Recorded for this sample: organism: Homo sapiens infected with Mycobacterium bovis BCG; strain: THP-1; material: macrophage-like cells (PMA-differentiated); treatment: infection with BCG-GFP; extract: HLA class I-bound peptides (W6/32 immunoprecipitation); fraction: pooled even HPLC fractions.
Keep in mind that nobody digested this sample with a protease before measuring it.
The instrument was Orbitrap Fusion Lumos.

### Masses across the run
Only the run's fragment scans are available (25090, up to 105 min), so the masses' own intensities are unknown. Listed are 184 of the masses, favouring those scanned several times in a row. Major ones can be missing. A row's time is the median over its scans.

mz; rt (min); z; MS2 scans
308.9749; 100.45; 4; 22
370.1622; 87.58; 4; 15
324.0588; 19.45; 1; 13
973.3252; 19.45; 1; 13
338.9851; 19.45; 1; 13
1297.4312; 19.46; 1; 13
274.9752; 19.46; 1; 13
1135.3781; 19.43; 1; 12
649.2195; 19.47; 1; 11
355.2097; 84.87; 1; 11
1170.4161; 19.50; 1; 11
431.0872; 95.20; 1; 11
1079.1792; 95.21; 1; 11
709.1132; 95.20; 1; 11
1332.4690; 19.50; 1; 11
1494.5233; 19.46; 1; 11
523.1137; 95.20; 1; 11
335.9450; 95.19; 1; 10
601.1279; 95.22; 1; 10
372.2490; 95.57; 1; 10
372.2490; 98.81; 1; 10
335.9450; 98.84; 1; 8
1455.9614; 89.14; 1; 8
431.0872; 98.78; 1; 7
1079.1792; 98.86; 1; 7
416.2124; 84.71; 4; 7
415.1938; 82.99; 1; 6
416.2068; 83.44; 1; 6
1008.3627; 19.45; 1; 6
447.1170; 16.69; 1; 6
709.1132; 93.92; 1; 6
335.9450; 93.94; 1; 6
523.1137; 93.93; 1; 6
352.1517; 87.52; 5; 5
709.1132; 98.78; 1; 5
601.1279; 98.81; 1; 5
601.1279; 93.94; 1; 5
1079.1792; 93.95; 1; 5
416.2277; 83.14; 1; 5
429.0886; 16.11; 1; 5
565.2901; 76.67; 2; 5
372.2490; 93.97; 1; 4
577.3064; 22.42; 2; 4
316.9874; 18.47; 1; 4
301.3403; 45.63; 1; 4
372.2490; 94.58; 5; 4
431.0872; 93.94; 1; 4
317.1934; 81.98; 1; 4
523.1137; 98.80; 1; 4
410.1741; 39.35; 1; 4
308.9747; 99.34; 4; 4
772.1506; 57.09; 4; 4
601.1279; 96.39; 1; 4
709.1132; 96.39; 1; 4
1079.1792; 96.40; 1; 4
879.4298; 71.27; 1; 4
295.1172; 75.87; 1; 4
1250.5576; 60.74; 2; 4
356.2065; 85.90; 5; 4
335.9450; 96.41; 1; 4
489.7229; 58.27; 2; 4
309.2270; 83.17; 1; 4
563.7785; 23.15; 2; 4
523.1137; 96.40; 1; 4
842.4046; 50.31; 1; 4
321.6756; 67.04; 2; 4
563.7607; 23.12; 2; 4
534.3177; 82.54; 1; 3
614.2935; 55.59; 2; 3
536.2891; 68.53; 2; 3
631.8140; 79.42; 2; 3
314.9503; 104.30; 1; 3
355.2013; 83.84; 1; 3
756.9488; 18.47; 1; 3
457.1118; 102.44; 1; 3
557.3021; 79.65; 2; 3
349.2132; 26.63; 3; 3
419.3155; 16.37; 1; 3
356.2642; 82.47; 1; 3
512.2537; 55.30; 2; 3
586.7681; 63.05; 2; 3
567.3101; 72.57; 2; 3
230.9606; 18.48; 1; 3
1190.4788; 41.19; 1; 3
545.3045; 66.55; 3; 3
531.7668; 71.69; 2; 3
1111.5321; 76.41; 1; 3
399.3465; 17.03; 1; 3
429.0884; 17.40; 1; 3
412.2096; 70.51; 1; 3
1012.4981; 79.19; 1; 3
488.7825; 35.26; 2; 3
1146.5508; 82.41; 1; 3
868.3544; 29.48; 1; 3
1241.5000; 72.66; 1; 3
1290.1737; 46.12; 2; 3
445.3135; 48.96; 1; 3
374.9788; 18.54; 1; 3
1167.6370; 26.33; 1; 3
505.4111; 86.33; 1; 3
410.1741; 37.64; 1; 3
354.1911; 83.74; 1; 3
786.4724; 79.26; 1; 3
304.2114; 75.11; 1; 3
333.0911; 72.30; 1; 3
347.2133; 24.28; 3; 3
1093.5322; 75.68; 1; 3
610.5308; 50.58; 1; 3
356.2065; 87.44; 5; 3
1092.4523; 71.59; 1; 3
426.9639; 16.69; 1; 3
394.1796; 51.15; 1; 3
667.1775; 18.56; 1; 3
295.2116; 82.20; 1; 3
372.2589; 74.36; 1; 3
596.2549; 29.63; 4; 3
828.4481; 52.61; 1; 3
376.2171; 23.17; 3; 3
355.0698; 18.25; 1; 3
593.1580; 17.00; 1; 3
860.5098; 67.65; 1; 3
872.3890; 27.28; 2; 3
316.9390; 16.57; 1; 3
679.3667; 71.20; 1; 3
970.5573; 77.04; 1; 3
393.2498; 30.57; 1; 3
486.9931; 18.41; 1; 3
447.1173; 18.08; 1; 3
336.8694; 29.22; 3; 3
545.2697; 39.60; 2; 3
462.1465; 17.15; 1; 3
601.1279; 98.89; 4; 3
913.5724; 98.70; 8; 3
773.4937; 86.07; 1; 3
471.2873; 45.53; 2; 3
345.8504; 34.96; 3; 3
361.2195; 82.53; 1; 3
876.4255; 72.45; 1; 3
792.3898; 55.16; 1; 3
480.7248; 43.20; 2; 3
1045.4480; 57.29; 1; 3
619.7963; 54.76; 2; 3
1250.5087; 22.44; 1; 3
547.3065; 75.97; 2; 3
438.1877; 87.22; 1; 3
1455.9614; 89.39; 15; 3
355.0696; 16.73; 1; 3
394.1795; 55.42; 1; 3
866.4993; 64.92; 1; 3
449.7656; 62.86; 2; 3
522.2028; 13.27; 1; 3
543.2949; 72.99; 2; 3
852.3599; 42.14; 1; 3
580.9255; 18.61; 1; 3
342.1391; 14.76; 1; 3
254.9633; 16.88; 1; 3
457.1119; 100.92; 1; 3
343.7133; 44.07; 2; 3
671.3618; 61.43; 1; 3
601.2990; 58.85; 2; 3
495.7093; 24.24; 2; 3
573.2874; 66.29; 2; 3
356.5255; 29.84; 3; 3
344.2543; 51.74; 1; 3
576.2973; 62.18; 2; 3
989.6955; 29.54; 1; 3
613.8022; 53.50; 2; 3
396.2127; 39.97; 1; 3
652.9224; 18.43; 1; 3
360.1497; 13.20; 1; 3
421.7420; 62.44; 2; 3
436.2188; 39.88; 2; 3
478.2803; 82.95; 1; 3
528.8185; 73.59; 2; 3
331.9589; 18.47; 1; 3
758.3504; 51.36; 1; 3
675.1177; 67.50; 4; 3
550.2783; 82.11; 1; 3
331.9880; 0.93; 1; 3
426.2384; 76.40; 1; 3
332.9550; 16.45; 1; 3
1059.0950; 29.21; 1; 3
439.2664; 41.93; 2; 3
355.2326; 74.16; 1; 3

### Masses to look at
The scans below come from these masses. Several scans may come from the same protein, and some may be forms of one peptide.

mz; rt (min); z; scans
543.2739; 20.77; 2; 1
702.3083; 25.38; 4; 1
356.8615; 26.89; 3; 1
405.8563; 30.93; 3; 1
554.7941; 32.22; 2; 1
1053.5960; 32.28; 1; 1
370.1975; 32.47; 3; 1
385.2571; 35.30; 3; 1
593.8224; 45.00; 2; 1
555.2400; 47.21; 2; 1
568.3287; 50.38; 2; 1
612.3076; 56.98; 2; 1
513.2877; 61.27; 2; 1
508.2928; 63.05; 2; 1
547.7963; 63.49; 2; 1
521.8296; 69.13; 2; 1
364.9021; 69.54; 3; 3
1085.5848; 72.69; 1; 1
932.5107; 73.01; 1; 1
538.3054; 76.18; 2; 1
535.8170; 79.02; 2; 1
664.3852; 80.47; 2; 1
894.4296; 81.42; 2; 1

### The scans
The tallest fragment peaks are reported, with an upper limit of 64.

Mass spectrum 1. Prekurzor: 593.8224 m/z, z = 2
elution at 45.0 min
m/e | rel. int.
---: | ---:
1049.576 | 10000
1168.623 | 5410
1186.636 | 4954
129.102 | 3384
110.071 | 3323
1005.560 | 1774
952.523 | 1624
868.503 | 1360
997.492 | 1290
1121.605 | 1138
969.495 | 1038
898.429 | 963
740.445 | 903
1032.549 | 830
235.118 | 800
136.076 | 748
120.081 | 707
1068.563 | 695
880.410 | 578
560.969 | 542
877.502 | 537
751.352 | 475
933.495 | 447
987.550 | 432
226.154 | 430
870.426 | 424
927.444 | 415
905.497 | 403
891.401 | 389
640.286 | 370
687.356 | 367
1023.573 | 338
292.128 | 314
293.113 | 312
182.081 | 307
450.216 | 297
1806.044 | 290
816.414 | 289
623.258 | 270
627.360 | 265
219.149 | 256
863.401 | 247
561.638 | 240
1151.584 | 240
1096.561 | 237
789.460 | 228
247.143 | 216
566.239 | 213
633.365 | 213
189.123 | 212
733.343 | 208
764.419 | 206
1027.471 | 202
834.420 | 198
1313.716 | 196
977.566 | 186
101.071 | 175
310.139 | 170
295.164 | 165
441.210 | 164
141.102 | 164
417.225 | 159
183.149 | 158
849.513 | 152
Peak identities: 101.071 = immonium Q; 110.071 = immonium H; 136.076 = immonium Y; 182.081 = y1; 235.118 = b2; 292.128 = y2-H2O; 293.113 = y2-NH3; 310.139 = y2; 417.225 = internal PYR; 627.360 = internal PYRPL; 633.365 = y5; 740.445 = internal PYRPLL; 764.419 = b6; 789.460 = y6; 849.513 = a7; 877.502 = b7; 952.523 = y7; 977.566 = a8; 987.550 = b8-H2O; 1005.560 = b8; 1032.549 = y8-NH3; 1049.576 = y8; 1186.636 = precursor
Best hit: HPYRPLLQY (99%)

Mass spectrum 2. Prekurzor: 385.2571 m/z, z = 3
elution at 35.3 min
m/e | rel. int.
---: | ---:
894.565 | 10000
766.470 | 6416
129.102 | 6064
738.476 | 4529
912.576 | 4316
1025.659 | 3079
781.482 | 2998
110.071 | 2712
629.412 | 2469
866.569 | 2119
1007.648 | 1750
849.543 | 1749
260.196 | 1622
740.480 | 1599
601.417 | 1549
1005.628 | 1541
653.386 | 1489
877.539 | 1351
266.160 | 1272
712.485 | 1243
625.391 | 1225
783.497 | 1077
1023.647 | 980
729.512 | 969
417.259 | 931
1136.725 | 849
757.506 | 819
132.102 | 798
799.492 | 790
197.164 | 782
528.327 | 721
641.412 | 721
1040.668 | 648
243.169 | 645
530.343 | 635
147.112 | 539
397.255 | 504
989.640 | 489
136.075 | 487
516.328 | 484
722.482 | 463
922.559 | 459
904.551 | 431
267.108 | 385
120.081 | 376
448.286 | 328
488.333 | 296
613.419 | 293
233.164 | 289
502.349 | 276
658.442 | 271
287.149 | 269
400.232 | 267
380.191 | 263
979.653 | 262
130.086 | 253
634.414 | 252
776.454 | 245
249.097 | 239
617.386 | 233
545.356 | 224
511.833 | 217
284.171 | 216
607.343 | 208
Peak identities: 110.071 = immonium H; 120.081 = immonium F; 132.102 = y1; 243.169 = y2-NH3; 260.196 = y2; 397.255 = y3; 417.259 = internal LFR; 511.833 = b8^2; 516.328 = internal FRLV; 528.327 = b4-NH3; 530.343 = internal LFRL; 545.356 = b4; 641.412 = b5-NH3; 658.442 = b5; 729.512 = a6; 740.480 = b6-NH3; 757.506 = b6; 866.569 = a7; 877.539 = b7-NH3; 894.565 = b7; 912.576 = y7; 1005.628 = b8-NH3; 1025.659 = y8
Best hit: KLFRLVHKL (99%)

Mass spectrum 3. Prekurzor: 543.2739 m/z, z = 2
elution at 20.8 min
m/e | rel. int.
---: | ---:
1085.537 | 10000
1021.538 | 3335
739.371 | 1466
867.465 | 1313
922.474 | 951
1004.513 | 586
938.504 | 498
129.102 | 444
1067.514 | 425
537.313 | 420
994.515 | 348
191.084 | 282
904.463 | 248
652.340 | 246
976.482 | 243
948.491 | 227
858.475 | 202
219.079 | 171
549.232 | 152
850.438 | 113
Peak identities: 191.084 = a2; 219.079 = b2; 537.313 = y4; 549.232 = b5; 652.340 = y5; 739.371 = y6; 850.438 = y7-NH3; 867.465 = y7; 904.463 = b8; 938.504 = y8; 1085.537 = precursor
Best hit: M(ox)AKSDKARY (99%)

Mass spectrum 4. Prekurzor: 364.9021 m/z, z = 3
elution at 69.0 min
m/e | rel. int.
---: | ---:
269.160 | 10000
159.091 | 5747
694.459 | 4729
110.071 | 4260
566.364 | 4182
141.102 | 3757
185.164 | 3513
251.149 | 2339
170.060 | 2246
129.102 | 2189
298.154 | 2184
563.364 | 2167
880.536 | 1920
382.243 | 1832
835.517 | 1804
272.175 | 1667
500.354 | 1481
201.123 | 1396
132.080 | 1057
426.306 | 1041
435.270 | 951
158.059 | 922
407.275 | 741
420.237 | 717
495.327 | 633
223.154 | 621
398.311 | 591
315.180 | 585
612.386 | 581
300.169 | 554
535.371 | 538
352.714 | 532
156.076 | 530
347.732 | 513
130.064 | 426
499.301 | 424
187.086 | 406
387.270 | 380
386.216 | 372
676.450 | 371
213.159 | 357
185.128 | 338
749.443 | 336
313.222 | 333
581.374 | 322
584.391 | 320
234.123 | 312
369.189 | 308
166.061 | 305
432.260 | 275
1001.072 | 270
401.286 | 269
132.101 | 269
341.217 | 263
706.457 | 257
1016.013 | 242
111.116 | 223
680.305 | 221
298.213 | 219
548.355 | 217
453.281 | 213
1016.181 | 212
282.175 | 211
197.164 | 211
Peak identities: 110.071 = immonium H; 132.101 = y1; 159.091 = immonium W; 185.128 = internal AL; 185.164 = a2; 213.159 = b2; 251.149 = y2-H2O; 269.160 = y2; 272.175 = internal IW-CO; 298.213 = internal ALI; 300.169 = internal IW; 313.222 = internal KAL; 315.180 = internal WK; 347.732 = y6^2; 382.243 = y3; 386.216 = internal WKA; 426.306 = internal KALI; 432.260 = y7-NH3^2; 435.270 = internal ALIH; 495.327 = y4; 499.301 = internal IWKA; 566.364 = y5; 694.459 = y6; 880.536 = y7
Best hit: VIWKALIHL (99%)

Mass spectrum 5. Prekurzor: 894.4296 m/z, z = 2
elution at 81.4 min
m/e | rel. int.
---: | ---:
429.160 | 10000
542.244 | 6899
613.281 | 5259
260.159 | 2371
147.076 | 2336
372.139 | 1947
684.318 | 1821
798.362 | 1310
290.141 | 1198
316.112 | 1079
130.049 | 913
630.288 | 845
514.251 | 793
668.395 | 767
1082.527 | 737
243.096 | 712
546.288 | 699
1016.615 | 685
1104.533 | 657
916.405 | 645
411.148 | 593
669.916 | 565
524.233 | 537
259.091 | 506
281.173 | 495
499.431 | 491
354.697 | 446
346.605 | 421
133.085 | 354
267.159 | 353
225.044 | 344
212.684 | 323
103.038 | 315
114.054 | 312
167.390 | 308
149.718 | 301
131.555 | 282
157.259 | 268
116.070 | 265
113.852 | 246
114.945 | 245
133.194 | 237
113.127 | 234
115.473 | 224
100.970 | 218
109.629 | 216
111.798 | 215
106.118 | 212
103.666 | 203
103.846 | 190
Peak identities: 114.054 = b1; 130.049 = y1-NH3; 147.076 = y1; 243.096 = b2; 259.091 = internal EE; 260.159 = y2; 316.112 = internal EEG; 372.139 = b3; 411.148 = b4-H2O; 429.160 = b4; 514.251 = a5; 524.233 = b5-H2O; 542.244 = b5; 546.288 = y5; 613.281 = b6; 684.318 = b7; 798.362 = b9; 1104.533 = y11
Best hit: (ac)-AEEGIAAGGVMDVNTALQ (99%)

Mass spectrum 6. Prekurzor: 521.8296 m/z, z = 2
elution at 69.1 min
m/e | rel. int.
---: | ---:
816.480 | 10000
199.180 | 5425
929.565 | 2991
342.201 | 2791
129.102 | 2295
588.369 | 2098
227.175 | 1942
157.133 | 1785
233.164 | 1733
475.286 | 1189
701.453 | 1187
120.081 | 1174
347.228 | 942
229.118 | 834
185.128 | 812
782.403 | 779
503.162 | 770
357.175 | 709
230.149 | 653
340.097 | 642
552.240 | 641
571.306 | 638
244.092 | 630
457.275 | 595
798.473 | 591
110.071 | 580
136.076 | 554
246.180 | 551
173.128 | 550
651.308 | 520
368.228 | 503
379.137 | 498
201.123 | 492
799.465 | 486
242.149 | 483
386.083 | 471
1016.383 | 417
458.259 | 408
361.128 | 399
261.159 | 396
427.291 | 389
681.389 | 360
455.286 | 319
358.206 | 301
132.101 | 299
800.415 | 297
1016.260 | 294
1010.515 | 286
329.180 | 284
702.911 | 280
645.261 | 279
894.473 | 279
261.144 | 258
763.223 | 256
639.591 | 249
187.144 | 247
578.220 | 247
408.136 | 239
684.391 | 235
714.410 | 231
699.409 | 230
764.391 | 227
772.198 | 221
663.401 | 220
Peak identities: 199.180 = a2; 201.123 = internal LD-CO; 227.175 = b2; 229.118 = internal LD; 230.149 = internal TK; 242.149 = internal IQ; 246.180 = y2; 342.201 = b3; 347.228 = y3; 358.206 = internal QTK; 427.291 = a4; 455.286 = b4; 457.275 = y4-H2O; 458.259 = y4-NH3; 475.286 = y4; 588.369 = y5; 701.453 = y6; 798.473 = y7-H2O; 816.480 = y7; 929.565 = y8
Best hit: LLDLIQTKV (99%)

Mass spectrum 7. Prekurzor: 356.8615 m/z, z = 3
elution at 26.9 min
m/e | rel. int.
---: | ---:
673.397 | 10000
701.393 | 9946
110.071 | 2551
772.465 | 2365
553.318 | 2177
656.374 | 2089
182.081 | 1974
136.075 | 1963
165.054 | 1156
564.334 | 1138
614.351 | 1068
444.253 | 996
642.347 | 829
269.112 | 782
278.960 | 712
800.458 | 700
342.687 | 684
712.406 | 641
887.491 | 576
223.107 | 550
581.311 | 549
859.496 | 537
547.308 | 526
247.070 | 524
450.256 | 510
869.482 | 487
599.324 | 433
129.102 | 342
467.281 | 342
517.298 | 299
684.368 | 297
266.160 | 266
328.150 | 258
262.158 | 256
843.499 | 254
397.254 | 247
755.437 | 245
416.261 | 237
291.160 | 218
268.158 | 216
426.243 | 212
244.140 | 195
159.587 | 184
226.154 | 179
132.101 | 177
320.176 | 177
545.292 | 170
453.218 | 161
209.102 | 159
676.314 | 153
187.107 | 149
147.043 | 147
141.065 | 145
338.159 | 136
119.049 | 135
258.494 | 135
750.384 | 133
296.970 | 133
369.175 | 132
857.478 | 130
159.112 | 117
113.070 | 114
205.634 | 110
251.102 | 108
Peak identities: 136.075 = immonium Y; 182.081 = y1; 251.102 = y2-H2O; 269.112 = y2; 291.160 = y5^2; 342.687 = b7-NH3^2; 444.253 = b9^2; 517.298 = a6; 545.292 = b6; 581.311 = y5; 673.397 = a7; 684.368 = b7-NH3; 701.393 = b7; 772.465 = a8; 800.458 = b8; 859.496 = a9; 869.482 = b9-H2O; 887.491 = b9
Best hit: LSVTSGRVSY (98%)

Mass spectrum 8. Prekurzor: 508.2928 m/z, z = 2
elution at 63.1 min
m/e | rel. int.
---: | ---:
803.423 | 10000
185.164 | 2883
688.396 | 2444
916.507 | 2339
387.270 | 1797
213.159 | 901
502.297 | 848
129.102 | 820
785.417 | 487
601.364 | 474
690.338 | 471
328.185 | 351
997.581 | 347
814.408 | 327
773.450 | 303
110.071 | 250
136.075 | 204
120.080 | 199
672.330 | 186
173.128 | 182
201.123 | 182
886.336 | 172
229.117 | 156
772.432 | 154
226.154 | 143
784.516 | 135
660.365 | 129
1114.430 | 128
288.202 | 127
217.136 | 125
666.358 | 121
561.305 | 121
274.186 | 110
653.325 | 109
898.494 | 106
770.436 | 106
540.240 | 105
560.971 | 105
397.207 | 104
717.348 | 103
Peak identities: 185.164 = a2; 201.123 = internal LD-CO; 213.159 = b2; 229.117 = internal LD; 288.202 = y2; 328.185 = b3; 387.270 = y3; 397.207 = b4-H2O; 502.297 = y4; 601.364 = y5; 688.396 = y6; 785.417 = y7-H2O; 803.423 = y7; 898.494 = y8-H2O; 916.507 = y8
Best hit: VLDSVDVRL (99%)

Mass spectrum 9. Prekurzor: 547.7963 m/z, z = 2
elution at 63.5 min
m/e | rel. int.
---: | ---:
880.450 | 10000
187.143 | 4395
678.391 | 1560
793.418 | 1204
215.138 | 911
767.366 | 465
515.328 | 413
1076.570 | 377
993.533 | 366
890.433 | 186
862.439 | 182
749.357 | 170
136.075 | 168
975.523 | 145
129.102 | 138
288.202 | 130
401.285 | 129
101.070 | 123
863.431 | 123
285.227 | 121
Peak identities: 136.075 = immonium Y; 187.143 = a2; 215.138 = b2; 793.418 = y6; 862.439 = y7-H2O; 863.431 = y7-NH3; 880.450 = y7; 975.523 = y8-H2O; 993.533 = y8
Best hit: TLSEVNRYL (90%)

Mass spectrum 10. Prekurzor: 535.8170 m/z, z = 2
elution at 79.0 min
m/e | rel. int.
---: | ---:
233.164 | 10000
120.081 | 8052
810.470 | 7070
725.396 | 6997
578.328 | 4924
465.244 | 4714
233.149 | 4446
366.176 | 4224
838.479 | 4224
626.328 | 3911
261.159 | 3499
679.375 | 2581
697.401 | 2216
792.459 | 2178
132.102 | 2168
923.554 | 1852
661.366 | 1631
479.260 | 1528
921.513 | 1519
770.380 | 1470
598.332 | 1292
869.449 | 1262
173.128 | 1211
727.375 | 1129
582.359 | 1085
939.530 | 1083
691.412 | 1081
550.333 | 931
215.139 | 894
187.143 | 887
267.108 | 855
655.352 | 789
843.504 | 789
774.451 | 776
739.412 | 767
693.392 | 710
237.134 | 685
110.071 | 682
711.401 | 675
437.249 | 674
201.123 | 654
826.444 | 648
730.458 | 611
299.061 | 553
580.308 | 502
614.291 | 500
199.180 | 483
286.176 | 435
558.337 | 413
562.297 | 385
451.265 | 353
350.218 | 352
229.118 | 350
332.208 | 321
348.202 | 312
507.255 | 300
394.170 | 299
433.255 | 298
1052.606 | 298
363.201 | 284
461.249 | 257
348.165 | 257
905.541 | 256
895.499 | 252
Peak identities: 110.071 = immonium H; 120.081 = immonium F; 132.102 = y1; 215.139 = y2-H2O; 229.118 = internal VE; 233.149 = y2; 233.164 = a2; 237.134 = internal HV; 261.159 = b2; 267.108 = internal EH; 348.165 = internal VEH-H2O; 350.218 = internal HVL; 363.201 = b6^2; 366.176 = internal VEH; 451.265 = internal HVLT; 465.244 = internal VEHV; 479.260 = internal LVEH; 582.359 = y5; 626.328 = b5; 693.392 = y6-H2O; 697.401 = a6; 711.401 = y6; 725.396 = b6; 792.459 = y7-H2O; 810.470 = y7; 838.479 = b7; 905.541 = y8-H2O; 921.513 = b8-H2O; 923.554 = y8; 939.530 = b8
Best hit: FLVEHVLTL (99%)
Probably co-isolated: SLVDGYFRL (2+, m/z 535.29): 201.123 = b2; 598.332 = y4; 655.352 = y5; 770.380 = y6; 869.449 = y7

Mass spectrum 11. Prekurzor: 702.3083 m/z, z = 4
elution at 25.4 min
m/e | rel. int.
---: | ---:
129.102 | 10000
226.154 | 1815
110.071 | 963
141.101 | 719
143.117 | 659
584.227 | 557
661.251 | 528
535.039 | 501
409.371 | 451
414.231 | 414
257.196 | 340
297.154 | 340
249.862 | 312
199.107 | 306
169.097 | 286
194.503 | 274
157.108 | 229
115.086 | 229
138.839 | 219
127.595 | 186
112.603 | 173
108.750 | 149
Peak identities: 129.102 = b2^2; 257.196 = b2
Best hit: KKFKNC(cam)FQSC(cam)LC(cam)C(cam)C(cam)C(cam)YQSKSL (60%) / none of these (40%)

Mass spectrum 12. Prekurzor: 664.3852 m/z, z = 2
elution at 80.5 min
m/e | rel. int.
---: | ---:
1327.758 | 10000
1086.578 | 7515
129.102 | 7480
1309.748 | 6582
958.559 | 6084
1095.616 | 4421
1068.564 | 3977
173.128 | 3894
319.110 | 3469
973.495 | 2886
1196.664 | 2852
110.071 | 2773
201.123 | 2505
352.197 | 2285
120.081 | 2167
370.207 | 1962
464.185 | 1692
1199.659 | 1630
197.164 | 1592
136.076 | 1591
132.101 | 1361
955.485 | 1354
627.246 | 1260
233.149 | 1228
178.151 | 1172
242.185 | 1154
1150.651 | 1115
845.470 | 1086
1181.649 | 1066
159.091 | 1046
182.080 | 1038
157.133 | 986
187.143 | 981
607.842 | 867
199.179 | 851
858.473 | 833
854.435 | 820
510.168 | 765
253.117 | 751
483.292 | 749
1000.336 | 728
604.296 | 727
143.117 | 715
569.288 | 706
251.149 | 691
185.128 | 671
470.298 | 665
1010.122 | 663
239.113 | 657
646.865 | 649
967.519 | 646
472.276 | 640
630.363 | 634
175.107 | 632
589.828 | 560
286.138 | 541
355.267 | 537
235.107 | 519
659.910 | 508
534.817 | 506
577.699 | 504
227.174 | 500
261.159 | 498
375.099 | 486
Peak identities: 110.071 = immonium H; 120.081 = immonium F; 132.101 = y1; 199.179 = internal IL-CO; 227.174 = internal IL; 233.149 = y2; 239.113 = internal HT; 242.185 = b2; 251.149 = internal LH; 261.159 = internal LF; 352.197 = y3-H2O; 355.267 = b3; 370.207 = y3; 470.298 = b4; 483.292 = y4; 589.828 = b10-H2O^2; 630.363 = y5; 845.470 = b7; 858.473 = y7; 955.485 = y8-H2O; 958.559 = b8; 973.495 = y8; 1068.564 = y9-H2O; 1086.578 = y9; 1095.616 = b9; 1181.649 = y10-H2O; 1196.664 = b10; 1199.659 = y10; 1327.758 = precursor
Best hit: KILDDLFLHTL (99%)

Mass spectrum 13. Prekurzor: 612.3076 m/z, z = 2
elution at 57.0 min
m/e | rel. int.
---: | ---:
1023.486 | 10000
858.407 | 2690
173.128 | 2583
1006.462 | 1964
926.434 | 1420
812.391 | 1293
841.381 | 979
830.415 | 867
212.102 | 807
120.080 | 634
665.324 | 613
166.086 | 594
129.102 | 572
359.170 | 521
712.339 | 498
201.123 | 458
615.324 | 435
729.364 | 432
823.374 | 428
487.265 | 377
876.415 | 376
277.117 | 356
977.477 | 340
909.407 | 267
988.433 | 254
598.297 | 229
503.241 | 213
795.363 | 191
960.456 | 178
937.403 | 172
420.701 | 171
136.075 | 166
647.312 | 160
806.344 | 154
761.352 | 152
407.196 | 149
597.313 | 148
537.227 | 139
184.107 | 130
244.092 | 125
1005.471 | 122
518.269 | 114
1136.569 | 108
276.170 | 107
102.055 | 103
Peak identities: 102.055 = immonium E; 120.080 = immonium F; 166.086 = y1; 173.128 = a2; 184.107 = internal PN-CO; 201.123 = b2; 212.102 = internal PN; 244.092 = internal NE; 276.170 = internal FK; 277.117 = y2-H2O; 359.170 = internal PNF; 487.265 = internal PNFK; 503.241 = y8-H2O^2; 518.269 = internal NFKQ; 537.227 = y4; 615.324 = internal PNFKQ; 647.312 = y5-H2O; 665.324 = y5; 729.364 = internal PNFKQN; 795.363 = y6-NH3; 812.391 = y6; 909.407 = y7-NH3; 926.434 = y7; 1005.471 = y8-H2O; 1006.462 = y8-NH3; 1023.486 = y8; 1136.569 = y9
Best hit: SLPNFKQNEF (99%)

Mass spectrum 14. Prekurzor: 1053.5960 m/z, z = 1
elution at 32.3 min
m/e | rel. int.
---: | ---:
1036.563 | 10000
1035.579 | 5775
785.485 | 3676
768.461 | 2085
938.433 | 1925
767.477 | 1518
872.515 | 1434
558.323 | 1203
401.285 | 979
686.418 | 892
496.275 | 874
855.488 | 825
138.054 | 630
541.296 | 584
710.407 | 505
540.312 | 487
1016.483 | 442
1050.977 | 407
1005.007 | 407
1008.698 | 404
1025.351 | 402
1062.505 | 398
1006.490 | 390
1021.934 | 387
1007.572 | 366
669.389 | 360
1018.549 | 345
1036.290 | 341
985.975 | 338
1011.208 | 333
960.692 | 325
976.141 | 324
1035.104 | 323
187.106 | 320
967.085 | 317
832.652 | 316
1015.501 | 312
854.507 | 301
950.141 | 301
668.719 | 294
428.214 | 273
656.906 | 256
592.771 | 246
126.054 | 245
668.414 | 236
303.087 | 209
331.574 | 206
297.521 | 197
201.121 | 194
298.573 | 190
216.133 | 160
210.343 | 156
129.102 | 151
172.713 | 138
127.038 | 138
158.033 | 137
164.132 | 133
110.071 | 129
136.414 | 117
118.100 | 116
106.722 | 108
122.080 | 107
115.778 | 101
Peak identities: 187.106 = internal VS; 216.133 = internal SK; 428.214 = b4-NH3; 496.275 = y4; 540.312 = b5-H2O; 541.296 = b5-NH3; 558.323 = b5; 669.389 = b6-NH3; 686.418 = b6; 710.407 = y6; 767.477 = b7-H2O; 768.461 = b7-NH3; 785.485 = b7; 854.507 = b8-H2O; 855.488 = b8-NH3; 872.515 = b8; 1035.579 = precursor-H2O; 1036.563 = precursor-NH3
Best hit: QSKTIKVSY (99%)

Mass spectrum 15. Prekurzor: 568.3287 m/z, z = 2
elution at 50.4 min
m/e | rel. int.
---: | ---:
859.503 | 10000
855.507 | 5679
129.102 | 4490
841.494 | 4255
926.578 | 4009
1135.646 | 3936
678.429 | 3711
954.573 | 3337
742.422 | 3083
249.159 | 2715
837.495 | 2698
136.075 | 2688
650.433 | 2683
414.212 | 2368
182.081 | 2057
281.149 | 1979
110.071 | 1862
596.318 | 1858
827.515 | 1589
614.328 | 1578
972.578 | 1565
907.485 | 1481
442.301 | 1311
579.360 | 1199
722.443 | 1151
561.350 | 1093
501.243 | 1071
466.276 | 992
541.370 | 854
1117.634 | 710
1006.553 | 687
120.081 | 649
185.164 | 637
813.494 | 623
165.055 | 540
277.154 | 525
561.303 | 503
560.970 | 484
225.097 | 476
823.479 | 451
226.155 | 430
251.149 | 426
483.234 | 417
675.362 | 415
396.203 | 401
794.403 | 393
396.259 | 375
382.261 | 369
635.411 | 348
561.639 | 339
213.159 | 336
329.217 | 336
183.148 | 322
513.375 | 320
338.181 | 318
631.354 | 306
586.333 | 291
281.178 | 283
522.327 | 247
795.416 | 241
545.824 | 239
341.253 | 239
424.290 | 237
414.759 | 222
Peak identities: 110.071 = immonium H; 136.075 = immonium Y; 182.081 = y1; 185.164 = internal IV-CO; 213.159 = internal IV; 225.097 = internal HS; 249.159 = a2; 251.149 = internal LH; 277.154 = b2; 281.149 = y2; 329.217 = internal SIK; 338.181 = internal LHS; 396.203 = b3-H2O; 414.212 = b3; 442.301 = internal SIKI; 466.276 = internal HSIK; 483.234 = b4-H2O; 501.243 = b4; 522.327 = y4; 586.333 = a5; 596.318 = b5-H2O; 614.328 = b5; 635.411 = y5; 722.443 = y6; 742.422 = b6; 827.515 = a7; 837.495 = b7-H2O; 841.494 = y7-H2O; 855.507 = b7; 859.503 = y7; 926.578 = a8; 954.573 = b8; 972.578 = y8; 1135.646 = precursor
Best hit: YLHSIKIVY (99%)
Probably co-isolated: KVIDEIYRV (2+, m/z 567.83): 341.253 = b3; 794.403 = y6; 907.485 = y7; 1006.553 = y8

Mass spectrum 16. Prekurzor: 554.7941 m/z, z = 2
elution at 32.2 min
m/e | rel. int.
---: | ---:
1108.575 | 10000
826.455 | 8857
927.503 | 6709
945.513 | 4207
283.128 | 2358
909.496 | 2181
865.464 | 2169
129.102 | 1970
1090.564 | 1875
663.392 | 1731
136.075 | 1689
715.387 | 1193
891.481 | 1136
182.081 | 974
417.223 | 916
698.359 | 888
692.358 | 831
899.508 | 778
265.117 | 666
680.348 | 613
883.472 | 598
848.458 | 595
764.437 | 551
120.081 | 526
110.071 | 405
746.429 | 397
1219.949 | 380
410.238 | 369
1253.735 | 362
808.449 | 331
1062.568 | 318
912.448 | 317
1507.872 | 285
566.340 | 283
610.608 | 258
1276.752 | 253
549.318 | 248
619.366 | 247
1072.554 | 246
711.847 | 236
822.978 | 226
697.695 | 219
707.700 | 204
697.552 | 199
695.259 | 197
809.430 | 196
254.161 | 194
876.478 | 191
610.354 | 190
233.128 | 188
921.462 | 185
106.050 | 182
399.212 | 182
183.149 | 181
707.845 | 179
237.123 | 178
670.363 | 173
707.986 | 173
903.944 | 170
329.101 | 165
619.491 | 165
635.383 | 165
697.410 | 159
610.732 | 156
Peak identities: 136.075 = immonium Y; 182.081 = y1; 233.128 = a2; 254.161 = internal PR; 265.117 = y2-H2O; 283.128 = y2; 399.212 = b3-H2O; 410.238 = internal PPSK; 417.223 = b3; 663.392 = internal PRPPSK; 670.363 = a6; 680.348 = b6-H2O; 692.358 = y6; 698.359 = b6; 808.449 = b7-H2O; 809.430 = b7-NH3; 826.455 = b7; 848.458 = y7; 899.508 = a8; 909.496 = b8-H2O; 927.503 = b8; 945.513 = y8; 1108.575 = precursor
Best hit: YPRPPSKTY (99%)

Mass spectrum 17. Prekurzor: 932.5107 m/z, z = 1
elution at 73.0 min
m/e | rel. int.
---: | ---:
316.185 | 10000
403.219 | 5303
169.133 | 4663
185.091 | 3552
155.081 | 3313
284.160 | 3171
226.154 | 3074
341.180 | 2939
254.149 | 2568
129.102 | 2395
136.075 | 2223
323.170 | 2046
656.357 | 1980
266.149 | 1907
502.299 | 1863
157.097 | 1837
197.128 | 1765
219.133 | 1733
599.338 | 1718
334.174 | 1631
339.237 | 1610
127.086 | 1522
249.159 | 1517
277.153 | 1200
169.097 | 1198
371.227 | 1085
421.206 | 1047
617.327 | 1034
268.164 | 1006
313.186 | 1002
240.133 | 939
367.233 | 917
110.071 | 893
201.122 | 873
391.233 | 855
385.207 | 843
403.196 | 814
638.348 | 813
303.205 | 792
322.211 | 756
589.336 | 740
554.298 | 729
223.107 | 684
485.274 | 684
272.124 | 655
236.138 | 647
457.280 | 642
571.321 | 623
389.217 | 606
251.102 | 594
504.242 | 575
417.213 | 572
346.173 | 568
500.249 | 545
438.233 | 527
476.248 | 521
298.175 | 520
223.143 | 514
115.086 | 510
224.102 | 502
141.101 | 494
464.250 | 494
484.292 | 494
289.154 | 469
Peak identities: 136.075 = immonium Y; 201.122 = y2-H2O; 219.133 = y2; 249.159 = a2; 254.149 = internal GPV; 266.149 = internal PVS-H2O; 268.164 = internal LGP; 272.124 = internal SPS; 277.153 = b2; 284.160 = internal PVS; 298.175 = y3-H2O; 316.185 = y3; 334.174 = b3; 341.180 = internal GPVS; 367.233 = internal LGPV; 385.207 = y4-H2O; 403.219 = y4; 589.336 = a6; 599.338 = y6; 617.327 = b6; 638.348 = y7-H2O; 656.357 = y7
Best hit: YLGPVSPSL (95%)

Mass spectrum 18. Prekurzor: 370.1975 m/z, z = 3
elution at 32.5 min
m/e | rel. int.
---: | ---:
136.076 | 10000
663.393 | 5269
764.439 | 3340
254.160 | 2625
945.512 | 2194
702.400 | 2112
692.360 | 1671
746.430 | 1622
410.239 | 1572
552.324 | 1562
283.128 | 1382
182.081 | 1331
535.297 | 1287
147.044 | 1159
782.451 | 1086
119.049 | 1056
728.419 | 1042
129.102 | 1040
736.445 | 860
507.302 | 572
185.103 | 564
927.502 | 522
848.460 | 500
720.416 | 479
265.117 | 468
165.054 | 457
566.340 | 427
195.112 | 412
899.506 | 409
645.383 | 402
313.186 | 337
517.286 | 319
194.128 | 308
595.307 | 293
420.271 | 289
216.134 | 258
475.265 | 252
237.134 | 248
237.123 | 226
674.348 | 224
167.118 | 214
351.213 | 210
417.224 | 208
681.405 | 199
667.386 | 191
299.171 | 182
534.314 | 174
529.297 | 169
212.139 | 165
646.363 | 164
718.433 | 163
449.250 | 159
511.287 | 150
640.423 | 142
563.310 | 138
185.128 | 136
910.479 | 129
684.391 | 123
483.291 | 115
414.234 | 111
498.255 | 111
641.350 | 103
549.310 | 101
Same neutral mass as scan 16, in a different charge state and at about the same time. Recurring here: scan 16's b3, b8, y1, y2, y6, y7 and y8.
Peak identities: 136.076 = immonium Y; 182.081 = y1; 265.117 = y2-H2O; 283.128 = y2; 313.186 = internal PSK; 351.213 = internal PRP; 410.239 = internal PPSK; 414.234 = internal PSKT; 417.224 = b3; 498.255 = y4; 511.287 = internal PPSKT; 535.297 = internal PRPPS; 595.307 = y5; 663.393 = internal PRPPSK; 674.348 = y6-H2O; 692.360 = y6; 848.460 = y7; 899.506 = a8; 910.479 = b8-NH3; 927.502 = b8; 945.512 = y8
Best hit: YPRPPSKTY (99%)

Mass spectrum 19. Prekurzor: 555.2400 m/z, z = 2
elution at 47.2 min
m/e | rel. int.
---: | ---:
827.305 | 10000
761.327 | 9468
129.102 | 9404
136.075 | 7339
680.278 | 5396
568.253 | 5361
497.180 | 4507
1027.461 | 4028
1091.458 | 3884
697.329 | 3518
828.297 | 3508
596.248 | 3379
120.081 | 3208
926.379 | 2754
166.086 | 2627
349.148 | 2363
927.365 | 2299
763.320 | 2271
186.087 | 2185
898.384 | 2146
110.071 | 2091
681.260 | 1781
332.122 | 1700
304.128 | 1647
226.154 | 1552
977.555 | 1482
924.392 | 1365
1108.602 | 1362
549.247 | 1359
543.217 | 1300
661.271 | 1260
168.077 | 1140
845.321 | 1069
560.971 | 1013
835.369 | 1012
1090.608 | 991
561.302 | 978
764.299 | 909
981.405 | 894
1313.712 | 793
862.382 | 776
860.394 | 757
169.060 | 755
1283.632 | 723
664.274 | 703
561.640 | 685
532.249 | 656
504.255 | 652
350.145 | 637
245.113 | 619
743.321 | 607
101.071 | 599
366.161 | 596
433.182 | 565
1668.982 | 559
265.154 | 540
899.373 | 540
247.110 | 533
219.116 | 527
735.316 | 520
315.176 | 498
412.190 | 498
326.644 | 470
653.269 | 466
Peak identities: 101.071 = a1; 110.071 = immonium H; 120.081 = immonium F; 136.075 = immonium Y; 166.086 = y1; 168.077 = b2-H2O; 169.060 = b2-NH3; 186.087 = b2; 219.116 = internal M(ox)V-CO; 247.110 = internal M(ox)V; 265.154 = y2; 332.122 = b3-NH3; 349.148 = b3; 350.145 = internal PDH; 412.190 = y3; 497.180 = internal PDHM(ox); 543.217 = b5-H2O; 549.247 = y4; 596.248 = internal PDHM(ox)V; 664.274 = y5; 680.278 = b6-H2O; 681.260 = b6-NH3; 697.329 = y6-CH4SO; 743.321 = y6-H2O; 761.327 = y6; 827.305 = b7-H2O; 828.297 = b7-NH3; 845.321 = b7; 860.394 = y7-CH4SO; 924.392 = y7; 926.379 = b8-H2O; 927.365 = b8-NH3; 981.405 = y8
Best hit: QGYPDHM(ox)VF (99%)

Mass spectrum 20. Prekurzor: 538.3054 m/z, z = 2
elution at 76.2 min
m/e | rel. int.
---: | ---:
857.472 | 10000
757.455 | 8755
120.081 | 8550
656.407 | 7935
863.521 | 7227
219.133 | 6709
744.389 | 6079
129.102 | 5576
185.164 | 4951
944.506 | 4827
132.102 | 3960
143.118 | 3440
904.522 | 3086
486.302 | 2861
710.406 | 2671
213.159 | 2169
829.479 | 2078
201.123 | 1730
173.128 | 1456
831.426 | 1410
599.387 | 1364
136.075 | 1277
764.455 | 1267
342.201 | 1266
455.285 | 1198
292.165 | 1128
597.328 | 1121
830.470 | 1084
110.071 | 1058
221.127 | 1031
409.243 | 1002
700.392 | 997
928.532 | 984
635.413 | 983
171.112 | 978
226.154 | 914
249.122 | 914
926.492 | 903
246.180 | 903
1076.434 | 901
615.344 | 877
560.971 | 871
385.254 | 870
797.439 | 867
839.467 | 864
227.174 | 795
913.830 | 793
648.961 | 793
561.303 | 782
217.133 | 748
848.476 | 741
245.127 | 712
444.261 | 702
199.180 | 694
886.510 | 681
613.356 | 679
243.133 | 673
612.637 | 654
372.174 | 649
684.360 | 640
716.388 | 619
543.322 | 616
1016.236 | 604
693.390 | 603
Peak identities: 120.081 = immonium F; 132.102 = y1; 201.123 = y2-H2O; 217.133 = a2; 219.133 = y2; 245.127 = b2; 372.174 = internal LEE; 486.302 = b4; 615.344 = b5; 710.406 = internal PKLEEL; 744.389 = b6; 829.479 = a7; 839.467 = b7-H2O; 857.472 = b7; 926.492 = b8-H2O; 928.532 = y8; 944.506 = b8
Best hit: FPKLEELSL (99%)

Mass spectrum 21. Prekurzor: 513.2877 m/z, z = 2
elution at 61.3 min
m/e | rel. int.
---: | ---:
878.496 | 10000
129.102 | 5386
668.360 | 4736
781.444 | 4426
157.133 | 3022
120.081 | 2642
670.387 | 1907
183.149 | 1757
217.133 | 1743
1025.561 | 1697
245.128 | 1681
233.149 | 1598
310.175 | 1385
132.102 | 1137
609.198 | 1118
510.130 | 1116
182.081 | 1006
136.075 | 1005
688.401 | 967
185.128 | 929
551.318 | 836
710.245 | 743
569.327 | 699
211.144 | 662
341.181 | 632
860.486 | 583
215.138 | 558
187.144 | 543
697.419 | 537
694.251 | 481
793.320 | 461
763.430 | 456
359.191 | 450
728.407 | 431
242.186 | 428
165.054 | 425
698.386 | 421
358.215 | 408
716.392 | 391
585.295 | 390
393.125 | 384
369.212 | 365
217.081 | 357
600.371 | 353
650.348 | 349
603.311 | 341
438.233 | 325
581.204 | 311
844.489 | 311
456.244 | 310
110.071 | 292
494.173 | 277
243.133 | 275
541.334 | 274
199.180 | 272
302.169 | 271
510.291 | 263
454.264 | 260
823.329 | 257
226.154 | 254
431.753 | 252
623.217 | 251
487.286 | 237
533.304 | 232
Peak identities: 120.081 = immonium F; 136.075 = immonium Y; 182.081 = y1; 183.149 = internal PI-CO; 211.144 = internal PI; 217.133 = a2; 242.186 = internal LK; 245.128 = b2; 302.169 = internal TSL; 310.175 = y2; 358.215 = b3; 359.191 = internal IGTS; 369.212 = internal PIGT; 456.244 = internal PIGTS; 510.291 = y4; 569.327 = internal PIGTSL; 603.311 = b6; 650.348 = y6-H2O; 668.360 = y6; 688.401 = a7; 698.386 = b7-H2O; 716.392 = b7; 763.430 = y7-H2O; 781.444 = y7; 844.489 = b8; 860.486 = y8-H2O; 878.496 = y8; 1025.561 = precursor
Best hit: FPIGTSLKY (99%)

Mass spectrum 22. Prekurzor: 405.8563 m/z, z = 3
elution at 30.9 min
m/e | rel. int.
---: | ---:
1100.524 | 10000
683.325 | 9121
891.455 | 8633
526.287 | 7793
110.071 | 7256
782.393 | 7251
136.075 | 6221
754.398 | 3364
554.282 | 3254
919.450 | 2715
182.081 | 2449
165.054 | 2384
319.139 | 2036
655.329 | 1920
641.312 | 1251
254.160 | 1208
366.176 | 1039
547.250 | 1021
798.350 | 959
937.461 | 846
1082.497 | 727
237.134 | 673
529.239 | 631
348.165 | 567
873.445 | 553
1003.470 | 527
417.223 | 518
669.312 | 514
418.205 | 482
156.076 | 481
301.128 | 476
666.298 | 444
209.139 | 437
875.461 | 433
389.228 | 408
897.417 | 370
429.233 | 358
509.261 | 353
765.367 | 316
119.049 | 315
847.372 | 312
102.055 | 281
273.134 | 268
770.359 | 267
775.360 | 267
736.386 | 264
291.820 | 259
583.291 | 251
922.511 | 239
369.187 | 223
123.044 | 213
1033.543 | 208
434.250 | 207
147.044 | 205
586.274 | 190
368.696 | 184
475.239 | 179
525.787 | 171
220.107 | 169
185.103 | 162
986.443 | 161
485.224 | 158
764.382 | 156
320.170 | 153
Peak identities: 102.055 = immonium E; 110.071 = immonium H; 136.075 = immonium Y; 182.081 = y1; 301.128 = y2-H2O; 319.139 = y2; 348.165 = internal HEV-H2O; 366.176 = internal HEV; 369.187 = b3; 417.223 = internal PRY; 418.205 = y3; 529.239 = y4-H2O; 547.250 = y4; 554.282 = internal PRYH; 586.274 = internal RYHE; 641.312 = a5; 666.298 = y5-H2O; 669.312 = b5; 683.325 = internal PRYHE; 770.359 = a6; 782.393 = internal PRYHEV; 798.350 = b6; 847.372 = y6; 897.417 = b7; 986.443 = y7-NH3; 1003.470 = y7; 1100.524 = y8
Best hit: DPRYHEVHY (99%)

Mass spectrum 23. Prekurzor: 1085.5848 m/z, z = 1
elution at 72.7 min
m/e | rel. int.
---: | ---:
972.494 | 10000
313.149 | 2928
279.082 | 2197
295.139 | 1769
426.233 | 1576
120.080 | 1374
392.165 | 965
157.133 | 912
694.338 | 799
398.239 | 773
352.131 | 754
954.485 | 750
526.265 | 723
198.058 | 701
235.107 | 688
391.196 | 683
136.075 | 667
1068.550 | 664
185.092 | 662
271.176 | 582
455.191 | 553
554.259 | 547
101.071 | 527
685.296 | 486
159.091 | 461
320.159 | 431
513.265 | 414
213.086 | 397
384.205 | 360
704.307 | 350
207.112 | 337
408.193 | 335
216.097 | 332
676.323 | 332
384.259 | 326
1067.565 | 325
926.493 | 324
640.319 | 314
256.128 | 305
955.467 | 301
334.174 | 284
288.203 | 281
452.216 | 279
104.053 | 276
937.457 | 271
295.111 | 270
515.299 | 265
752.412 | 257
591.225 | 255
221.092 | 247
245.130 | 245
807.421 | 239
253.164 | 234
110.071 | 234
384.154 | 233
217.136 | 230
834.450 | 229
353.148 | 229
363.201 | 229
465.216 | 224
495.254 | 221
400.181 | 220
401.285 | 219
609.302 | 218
Peak identities: 104.053 = immonium M; 136.075 = immonium Y; 207.112 = a2; 235.107 = b2; 288.203 = y2; 334.174 = b3; 363.201 = a4; 391.196 = b4; 401.285 = y3; 515.299 = y4-NH3; 526.265 = a5; 554.259 = b5; 685.296 = b6; 752.412 = y6; 834.450 = y7-NH3; 926.493 = a8; 937.457 = b8-NH3; 954.485 = b8; 1067.565 = precursor-H2O; 1068.550 = precursor-NH3
Best hit: YAVGYMLRL (99%)
Probably co-isolated: M(ox)MIPSQISY (1+, m/z 1085.50): 279.082 = b2; 392.165 = b3; 694.338 = y6; 704.307 = b6; 807.421 = y7

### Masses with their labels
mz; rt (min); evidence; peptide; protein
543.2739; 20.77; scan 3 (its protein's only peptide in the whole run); M(ox)AKSDKARY; HMGB2 (rests on one peptide)
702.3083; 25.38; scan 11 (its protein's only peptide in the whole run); KKFKNC(cam)FQSC(cam)LC(cam)C(cam)C(cam)C(cam)YQSKSL (uncertain); EDNRA, if the peptide is right (rests on one peptide)
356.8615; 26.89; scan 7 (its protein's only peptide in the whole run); LSVTSGRVSY; Polyketide synthase (A0A329KB48) (rests on one peptide)
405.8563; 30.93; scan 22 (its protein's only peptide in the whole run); DPRYHEVHY; NSUN5 (rests on one peptide)
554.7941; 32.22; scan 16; YPRPPSKTY; AR
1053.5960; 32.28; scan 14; QSKTIKVSY; ELAVL1
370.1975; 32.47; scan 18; YPRPPSKTY; AR
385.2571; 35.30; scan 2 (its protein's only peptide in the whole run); KLFRLVHKL; ARID4B (rests on one peptide)
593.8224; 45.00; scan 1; HPYRPLLQY; CCNC
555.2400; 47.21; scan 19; QGYPDHM(ox)VF; MYO18A
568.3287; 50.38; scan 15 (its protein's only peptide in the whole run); YLHSIKIVY; SGK3 (rests on one peptide)
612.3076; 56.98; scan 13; SLPNFKQNEF; SNX6
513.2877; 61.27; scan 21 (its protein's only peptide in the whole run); FPIGTSLKY; CR1 (rests on one peptide)
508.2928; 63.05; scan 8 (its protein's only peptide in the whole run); VLDSVDVRL; CHST14 (rests on one peptide)
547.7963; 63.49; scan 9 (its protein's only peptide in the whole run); TLSEVNRYL; ECT2L (rests on one peptide)
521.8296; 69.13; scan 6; LLDLIQTKV; AP1B1 (or a close relative)
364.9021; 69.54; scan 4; VIWKALIHL; ITGB2
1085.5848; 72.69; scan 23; YAVGYMLRL; CHI3L1
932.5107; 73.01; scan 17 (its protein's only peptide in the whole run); YLGPVSPSL; MBNL1 (rests on one peptide)
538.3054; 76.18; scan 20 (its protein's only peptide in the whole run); FPKLEELSL; LRWD1 (rests on one peptide)
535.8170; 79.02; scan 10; FLVEHVLTL; SLC39A6
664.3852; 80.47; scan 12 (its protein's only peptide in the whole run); KILDDLFLHTL; RARS1 (rests on one peptide)
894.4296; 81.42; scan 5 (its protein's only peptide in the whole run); (ac)-AEEGIAAGGVMDVNTALQ; RPS12 (rests on one peptide)